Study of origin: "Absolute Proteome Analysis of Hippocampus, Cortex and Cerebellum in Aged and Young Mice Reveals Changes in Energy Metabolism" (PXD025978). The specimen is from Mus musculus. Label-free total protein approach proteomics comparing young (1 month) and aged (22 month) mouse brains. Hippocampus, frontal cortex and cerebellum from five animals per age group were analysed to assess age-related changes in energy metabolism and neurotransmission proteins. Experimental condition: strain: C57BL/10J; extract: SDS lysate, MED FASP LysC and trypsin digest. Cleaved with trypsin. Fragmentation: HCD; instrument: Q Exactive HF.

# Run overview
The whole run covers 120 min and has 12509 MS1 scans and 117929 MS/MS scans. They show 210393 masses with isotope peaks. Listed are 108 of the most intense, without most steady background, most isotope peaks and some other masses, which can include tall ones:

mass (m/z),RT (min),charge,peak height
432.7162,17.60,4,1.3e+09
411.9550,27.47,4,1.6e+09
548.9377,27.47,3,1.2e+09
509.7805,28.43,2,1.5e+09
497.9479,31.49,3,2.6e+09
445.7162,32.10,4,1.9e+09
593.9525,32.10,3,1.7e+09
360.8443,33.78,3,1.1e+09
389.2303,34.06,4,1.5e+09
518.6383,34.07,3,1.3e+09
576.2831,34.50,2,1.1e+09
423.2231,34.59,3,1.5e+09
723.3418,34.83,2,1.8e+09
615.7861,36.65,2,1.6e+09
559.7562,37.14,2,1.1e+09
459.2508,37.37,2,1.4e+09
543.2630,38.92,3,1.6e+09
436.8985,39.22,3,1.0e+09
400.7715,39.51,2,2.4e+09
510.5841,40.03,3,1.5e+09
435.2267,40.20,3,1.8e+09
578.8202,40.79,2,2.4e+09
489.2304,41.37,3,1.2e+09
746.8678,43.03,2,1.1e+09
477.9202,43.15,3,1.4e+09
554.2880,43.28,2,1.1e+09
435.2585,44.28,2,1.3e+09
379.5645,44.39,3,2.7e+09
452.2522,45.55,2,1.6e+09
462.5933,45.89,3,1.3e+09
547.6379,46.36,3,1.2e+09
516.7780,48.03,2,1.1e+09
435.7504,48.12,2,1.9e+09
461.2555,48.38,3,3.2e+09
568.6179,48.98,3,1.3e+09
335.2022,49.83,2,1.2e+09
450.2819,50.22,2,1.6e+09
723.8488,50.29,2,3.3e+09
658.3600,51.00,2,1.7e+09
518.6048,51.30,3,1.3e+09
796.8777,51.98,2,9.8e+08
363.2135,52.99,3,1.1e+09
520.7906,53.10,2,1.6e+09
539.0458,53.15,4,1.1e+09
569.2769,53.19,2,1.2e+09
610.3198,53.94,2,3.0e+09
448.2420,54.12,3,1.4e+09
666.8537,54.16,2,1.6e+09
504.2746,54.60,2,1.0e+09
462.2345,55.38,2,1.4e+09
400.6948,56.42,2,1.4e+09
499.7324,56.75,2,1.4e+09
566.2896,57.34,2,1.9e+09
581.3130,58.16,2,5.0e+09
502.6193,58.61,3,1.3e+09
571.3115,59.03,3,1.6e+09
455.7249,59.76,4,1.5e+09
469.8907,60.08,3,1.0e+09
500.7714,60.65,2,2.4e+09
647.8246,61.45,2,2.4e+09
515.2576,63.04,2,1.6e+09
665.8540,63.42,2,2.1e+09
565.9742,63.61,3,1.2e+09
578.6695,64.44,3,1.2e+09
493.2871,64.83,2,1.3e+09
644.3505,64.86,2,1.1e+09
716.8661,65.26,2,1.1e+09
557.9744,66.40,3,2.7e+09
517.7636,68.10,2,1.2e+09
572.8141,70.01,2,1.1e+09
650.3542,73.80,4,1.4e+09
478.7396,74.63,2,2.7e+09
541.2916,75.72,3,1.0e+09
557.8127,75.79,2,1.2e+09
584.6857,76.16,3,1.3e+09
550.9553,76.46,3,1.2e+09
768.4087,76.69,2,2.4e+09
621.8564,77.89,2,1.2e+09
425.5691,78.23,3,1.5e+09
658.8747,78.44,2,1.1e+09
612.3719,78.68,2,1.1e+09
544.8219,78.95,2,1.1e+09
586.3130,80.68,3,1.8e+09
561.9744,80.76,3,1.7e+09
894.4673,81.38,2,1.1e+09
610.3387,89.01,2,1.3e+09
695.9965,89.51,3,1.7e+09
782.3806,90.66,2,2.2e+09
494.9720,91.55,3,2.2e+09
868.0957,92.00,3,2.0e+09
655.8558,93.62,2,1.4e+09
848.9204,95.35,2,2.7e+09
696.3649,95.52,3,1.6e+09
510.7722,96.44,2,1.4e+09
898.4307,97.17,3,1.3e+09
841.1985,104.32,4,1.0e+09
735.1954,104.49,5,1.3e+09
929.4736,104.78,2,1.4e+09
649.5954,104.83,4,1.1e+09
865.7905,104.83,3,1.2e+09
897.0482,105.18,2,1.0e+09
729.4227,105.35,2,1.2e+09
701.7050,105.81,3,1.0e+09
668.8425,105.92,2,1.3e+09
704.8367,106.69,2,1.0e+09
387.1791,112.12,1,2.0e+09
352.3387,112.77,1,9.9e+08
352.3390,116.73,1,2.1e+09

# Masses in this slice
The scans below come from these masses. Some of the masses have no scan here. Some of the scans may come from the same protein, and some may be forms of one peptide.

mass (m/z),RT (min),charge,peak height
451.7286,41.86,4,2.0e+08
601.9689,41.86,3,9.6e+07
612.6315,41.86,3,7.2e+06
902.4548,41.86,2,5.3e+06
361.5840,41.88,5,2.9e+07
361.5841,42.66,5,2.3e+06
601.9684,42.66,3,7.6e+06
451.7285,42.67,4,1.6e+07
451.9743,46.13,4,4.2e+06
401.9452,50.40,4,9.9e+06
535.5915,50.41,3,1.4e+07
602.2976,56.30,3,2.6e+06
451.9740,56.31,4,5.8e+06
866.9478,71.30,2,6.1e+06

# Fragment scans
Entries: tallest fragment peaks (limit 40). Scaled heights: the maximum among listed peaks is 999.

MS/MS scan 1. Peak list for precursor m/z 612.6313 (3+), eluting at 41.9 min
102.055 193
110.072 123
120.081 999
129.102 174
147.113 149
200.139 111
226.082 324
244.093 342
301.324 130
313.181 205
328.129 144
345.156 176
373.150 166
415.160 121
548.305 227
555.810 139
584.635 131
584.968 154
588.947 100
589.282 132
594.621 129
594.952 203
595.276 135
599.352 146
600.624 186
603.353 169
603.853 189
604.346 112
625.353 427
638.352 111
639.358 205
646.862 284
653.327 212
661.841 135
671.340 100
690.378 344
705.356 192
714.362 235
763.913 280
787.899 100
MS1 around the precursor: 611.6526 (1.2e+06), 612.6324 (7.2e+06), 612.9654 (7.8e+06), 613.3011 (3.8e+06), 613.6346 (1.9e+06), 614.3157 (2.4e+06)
Identified fragments: y1 +K (147.113); y5 (625.353); y5(2+) (313.181); y9(2+) (555.810); b2 +EN (244.093); y1-H2O (129.102); y2-H2O (200.139); y10-H2O(2+) (603.353); y11-NH3(2+) (671.340); y12-H2O(2+) (714.362); y13-H2O(2+) (787.899); b2-H2O (226.082); b3-H2O (373.150); a1 (102.055); immonium H (110.072); immonium F (120.081); y10-H2O(2+) isotope (603.853)
Best candidate: ENFSC(diox)LTRLDHNRAK
Probability: 0.40
Alternative assignments: n/a

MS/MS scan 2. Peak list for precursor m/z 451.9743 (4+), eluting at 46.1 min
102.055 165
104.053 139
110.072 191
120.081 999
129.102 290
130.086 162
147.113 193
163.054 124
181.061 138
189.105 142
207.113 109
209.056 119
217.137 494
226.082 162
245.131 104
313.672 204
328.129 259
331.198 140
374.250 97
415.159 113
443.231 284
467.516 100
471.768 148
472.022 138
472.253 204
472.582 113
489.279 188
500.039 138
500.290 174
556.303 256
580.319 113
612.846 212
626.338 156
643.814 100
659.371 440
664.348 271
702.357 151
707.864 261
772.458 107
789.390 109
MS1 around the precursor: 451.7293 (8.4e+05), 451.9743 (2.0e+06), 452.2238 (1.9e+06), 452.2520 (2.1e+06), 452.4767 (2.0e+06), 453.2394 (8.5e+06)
Identified fragments: y1 +K (147.113); y3 +RA (374.250); y4 +N(deam) (489.279); y5 +H (626.338); y5(2+) (313.672); y9(2+) (556.303); y10(2+) +L (612.846); y11(2+) +C (664.348); y11(3+) (443.231); y12(2+) +S (707.864); y1-H2O (129.102); y1-NH3 (130.086); b2-H2O (226.082); a1 (102.055); immonium H (110.072); immonium F (120.081)
Best candidate: ENFSCLTRLDHN(deam)RAK
Probability: 0.98
Alternative assignments: n/a

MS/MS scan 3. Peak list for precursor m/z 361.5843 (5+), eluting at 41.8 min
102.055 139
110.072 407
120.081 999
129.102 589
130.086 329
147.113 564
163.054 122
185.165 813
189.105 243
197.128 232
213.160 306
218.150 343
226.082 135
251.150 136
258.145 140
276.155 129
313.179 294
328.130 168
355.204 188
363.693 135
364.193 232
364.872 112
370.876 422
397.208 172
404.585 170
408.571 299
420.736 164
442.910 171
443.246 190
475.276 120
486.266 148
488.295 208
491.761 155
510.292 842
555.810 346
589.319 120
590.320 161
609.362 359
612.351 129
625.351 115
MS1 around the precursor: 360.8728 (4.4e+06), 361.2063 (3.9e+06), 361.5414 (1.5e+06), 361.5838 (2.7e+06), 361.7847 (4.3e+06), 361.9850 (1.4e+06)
Against scan 2, this peptide measures about 0.98 Da lighter. Shared peaks include that scan's y1. Shifted by that mass, divided by the ion's charge: that scan's y4 to 488.295, y5 to 625.351, y5(2+) to 313.179, y9(2+) to 555.810, y10(2+) to 612.351.
Identified fragments: y1 +K (147.113); y2 +A (218.150); y4 +NR (488.295); y5 +H (625.351); y5(2+) (313.179); y9(2+) (555.810); y9(3+) (370.876); y10(2+) +L (612.351); y10(3+) (408.571); y11(3+) +C (442.910); y1-H2O (129.102); y1-NH3 (130.086); b2-H2O (226.082); a1 (102.055); int. TRLD (486.266); immonium H (110.072); immonium F (120.081); y11(3+) isotope (443.246)
Best candidate: ENFSCLTRLDHNRAK
Probability: 0.99
Alternative assignments: n/a

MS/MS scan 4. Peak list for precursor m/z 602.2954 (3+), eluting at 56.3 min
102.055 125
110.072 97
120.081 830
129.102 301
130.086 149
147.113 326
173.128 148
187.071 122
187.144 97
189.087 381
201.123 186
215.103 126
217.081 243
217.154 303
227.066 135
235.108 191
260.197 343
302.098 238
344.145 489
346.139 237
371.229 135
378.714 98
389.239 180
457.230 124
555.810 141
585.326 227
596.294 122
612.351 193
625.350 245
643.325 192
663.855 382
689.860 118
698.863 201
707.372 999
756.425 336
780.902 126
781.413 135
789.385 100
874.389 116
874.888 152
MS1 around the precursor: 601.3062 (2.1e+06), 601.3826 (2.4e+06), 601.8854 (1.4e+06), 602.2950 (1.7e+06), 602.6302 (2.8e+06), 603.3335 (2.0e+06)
Compared with scan 3, this peptide measures about 0.98 Da heavier. Shared peaks include scan 3's y1, y5, y9(2+) and y10(2+).
Identified fragments: y1 +K (147.113); y5 (625.350); y9(2+) (555.810); y10(2+) +L (612.351); y11(2+) +C (663.855); y12(2+) +S (707.372); y13(2+) +F (780.902); y1-H2O (129.102); y1-NH3 (130.086); y2-NH3 (201.123); y12-NH3(2+) (698.863); b2-H2O (227.066); a1 (102.055); a2 (217.081); precursor-H2O(3+) (596.294); int. FS (235.108); immonium H (110.072); immonium F (120.081)
Best candidate: EN(deam)FSCLTRLDHNRAK
Probability: 0.95
Alternative assignments: n/a

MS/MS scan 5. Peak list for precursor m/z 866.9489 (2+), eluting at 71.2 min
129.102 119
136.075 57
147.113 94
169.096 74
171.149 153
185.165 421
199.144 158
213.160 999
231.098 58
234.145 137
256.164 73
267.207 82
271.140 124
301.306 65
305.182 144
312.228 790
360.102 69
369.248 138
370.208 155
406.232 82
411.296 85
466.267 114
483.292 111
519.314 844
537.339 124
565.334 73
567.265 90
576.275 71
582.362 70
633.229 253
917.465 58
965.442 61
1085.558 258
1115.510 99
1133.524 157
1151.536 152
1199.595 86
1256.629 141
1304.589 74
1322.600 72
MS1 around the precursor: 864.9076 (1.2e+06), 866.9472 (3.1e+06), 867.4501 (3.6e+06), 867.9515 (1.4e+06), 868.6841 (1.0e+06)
Identified fragments: y1 +K (147.113); y2 +S (234.145); y3 +A (305.182); y4 +T (406.232); y5 +L (519.314); y11 (1151.536); y11(2+) (576.275); y13 +GN (1322.600); b2 +VI (213.160); b3 +V (312.228); b4 +V (411.296); b6 +GN (582.362); y1-H2O (129.102); y9-H2O (965.442); y11-H2O (1133.524); y11-H2O(2+) (567.265); y13-H2O (1304.589); b6-NH3 (565.334); a2 (185.165); int. PA (169.096); int. VV-CO (171.149); int. VV (199.144); int. VVG (256.164); int. VGN (271.140); int. IVVG (369.248); int. VVGN (370.208); int. PANTNC(diox) (633.229)
Best candidate: VIVVGNPANTNC(diox)LTASK
Probability: 0.80
Alternative assignments: n/a

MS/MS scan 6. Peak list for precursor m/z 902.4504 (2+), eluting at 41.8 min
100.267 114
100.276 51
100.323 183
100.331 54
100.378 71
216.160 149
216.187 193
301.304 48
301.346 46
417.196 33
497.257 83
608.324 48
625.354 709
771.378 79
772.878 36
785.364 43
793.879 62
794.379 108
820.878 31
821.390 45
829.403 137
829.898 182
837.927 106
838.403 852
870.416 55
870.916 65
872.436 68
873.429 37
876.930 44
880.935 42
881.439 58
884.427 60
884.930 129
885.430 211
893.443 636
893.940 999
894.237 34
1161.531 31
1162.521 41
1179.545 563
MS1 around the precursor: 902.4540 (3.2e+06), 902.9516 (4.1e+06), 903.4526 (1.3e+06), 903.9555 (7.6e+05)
Identified fragments: y5 (625.354); y14(2+) (837.927); b10 (1179.545); b13(2+) +HNR (793.879); b14(2+) +A (829.403); y5-NH3 (608.324); b10-H2O (1161.531); b10-NH3 (1162.521); b13-NH3(2+) (785.364); b14-NH3(2+) (820.878); precursor-H2O(2+) (893.443); precursor-NH3(2+) (893.940); b13(2+) isotope (794.379); b14(2+) isotope (829.898)
Best candidate: ENFSCLTRLDHNRAK
Probability: 0.90
Alternative assignments: n/a

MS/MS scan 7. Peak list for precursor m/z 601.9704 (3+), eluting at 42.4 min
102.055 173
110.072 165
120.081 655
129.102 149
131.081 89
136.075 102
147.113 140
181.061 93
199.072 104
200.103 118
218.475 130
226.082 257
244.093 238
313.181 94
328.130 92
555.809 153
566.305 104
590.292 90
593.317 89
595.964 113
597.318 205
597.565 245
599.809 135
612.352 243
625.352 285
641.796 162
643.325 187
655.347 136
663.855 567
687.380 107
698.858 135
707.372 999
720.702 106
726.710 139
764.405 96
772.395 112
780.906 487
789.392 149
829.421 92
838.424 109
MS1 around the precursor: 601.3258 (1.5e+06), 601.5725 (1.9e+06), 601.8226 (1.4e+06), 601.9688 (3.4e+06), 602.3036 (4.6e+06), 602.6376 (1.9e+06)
The same neutral mass as scan 3, in a different charge state. Recurring here: that scan's y1, y5, y5(2+), y9(2+) and y10(2+).
Identified fragments: y1 +K (147.113); y5 (625.352); y5(2+) (313.181); y9(2+) (555.809); y10(2+) +L (612.352); y11(2+) +C (663.855); y12(2+) +S (707.372); y13(2+) +F (780.906); b2 +EN (244.093); y1-H2O (129.102); y11-NH3(2+) (655.347); y12-NH3(2+) (698.858); y13-NH3(2+) (772.395); y14-NH3(2+) (829.421); b2-H2O (226.082); a1 (102.055); precursor-H2O(3+) (595.964); immonium H (110.072); immonium F (120.081)
Best candidate: ENFSCLTRLDHNRAK
Probability: 0.99
Alternative assignments: n/a

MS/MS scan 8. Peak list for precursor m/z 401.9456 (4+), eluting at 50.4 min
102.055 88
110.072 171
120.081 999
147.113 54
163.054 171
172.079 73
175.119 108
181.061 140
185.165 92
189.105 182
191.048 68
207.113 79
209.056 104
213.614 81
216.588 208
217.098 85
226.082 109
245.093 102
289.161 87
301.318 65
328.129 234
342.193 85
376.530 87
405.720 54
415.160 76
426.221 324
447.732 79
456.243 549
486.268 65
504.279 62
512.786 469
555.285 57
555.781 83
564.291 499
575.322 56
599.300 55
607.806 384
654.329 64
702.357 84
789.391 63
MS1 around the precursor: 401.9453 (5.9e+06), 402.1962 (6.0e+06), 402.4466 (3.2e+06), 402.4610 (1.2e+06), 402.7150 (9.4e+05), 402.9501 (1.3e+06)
Against scan 3, this peptide measures about 199.13 Da lighter. Moved by the same mass, divided by the ion's charge: that scan's y4 to 289.161 (y2 here), y5 to 426.221 (y3 here), y5(2+) to 213.614 (y3(2+) here), y9(2+) to 456.243 (y7(2+) here), y10(2+) to 512.786 (y8(2+) here).
Identified fragments: y1 +R (175.119); y2 +N (289.161); y3 +H (426.221); y3(2+) (213.614); y5 +LD (654.329); y6(2+) +R (405.720); y7(2+) +T (456.243); y8(2+) +L (512.786); y8(3+) (342.193); y9(2+) +C (564.291); y9(3+) (376.530); y10(2+) +S (607.806); y7-NH3(2+) (447.732); y9-H2O(2+) (555.285); y9-NH3(2+) (555.781); b2-H2O (226.082); a1 (102.055); int. SC-CO (163.054); int. CL-CO (189.105); int. SC (191.048); int. CL (217.098); int. TRLD (486.268); immonium H (110.072); immonium F (120.081)
Best candidate: ENFSCLTRLDHNR
Probability: 0.99
Alternative assignments: n/a

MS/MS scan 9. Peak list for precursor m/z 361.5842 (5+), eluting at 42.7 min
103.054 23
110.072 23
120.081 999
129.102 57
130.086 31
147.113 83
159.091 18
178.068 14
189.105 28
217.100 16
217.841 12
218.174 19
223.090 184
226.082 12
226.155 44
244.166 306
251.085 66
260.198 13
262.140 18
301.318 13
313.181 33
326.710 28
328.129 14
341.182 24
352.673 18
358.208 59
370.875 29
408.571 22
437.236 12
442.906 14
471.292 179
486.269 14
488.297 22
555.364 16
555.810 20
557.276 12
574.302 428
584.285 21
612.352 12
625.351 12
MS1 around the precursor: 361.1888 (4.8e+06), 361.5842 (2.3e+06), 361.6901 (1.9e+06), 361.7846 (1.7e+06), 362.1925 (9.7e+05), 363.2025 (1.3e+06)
Same precursor as scan 3. Recurring here: scan 3's y4, y5, y5(2+), y9(2+), y9(3+), y10(2+), y10(3+) and y11(3+).
Identified fragments: y1 +K (147.113); y4 +NRA (488.297); y5 +H (625.351); y5(2+) (313.181); y9(2+) (555.810); y9(3+) (370.875); y10(2+) +L (612.352); y10(3+) (408.571); y11(3+) +C (442.906); y1-H2O (129.102); y1-NH3 (130.086); b2-H2O (226.082); int. CL-CO (189.105); int. CL (217.100); int. TRLD (486.269); immonium H (110.072); immonium F (120.081)
Best candidate: ENFSCLTRLDHNRAK
Probability: 0.90
Alternative assignments: n/a

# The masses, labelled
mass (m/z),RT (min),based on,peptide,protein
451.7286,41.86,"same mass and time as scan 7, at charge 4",ENFSCLTRLDHNRAK,Mdh1
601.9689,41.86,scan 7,ENFSCLTRLDHNRAK,Mdh1
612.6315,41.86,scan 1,ENFSC(diox)LTRLDHNRAK (only a guess),"Mdh1, if the peptide is right"
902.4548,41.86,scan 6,ENFSCLTRLDHNRAK,Mdh1
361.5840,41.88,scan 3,ENFSCLTRLDHNRAK,Mdh1
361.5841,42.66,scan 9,ENFSCLTRLDHNRAK,Mdh1
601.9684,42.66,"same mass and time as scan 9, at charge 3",ENFSCLTRLDHNRAK,Mdh1
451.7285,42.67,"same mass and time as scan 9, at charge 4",ENFSCLTRLDHNRAK,Mdh1
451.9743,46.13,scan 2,ENFSCLTRLDHN(deam)RAK,Mdh1
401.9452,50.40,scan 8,ENFSCLTRLDHNR,Mdh1
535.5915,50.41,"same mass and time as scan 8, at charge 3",ENFSCLTRLDHNR,Mdh1
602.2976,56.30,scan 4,EN(deam)FSCLTRLDHNRAK,Mdh1
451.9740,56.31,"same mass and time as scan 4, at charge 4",EN(deam)FSCLTRLDHNRAK,Mdh1
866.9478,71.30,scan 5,VIVVGNPANTNC(diox)LTASK (uncertain),"Mdh1, if the peptide is right"

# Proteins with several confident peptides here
- Scans 2, 3, 4, 6, 7, 8 and 9: 2 peptides of Malate dehydrogenase, cytoplasmic (Mdh1, P14152). These scans cover residues 150-164 of its 334 residues. Scans 1 and 5 may belong here too.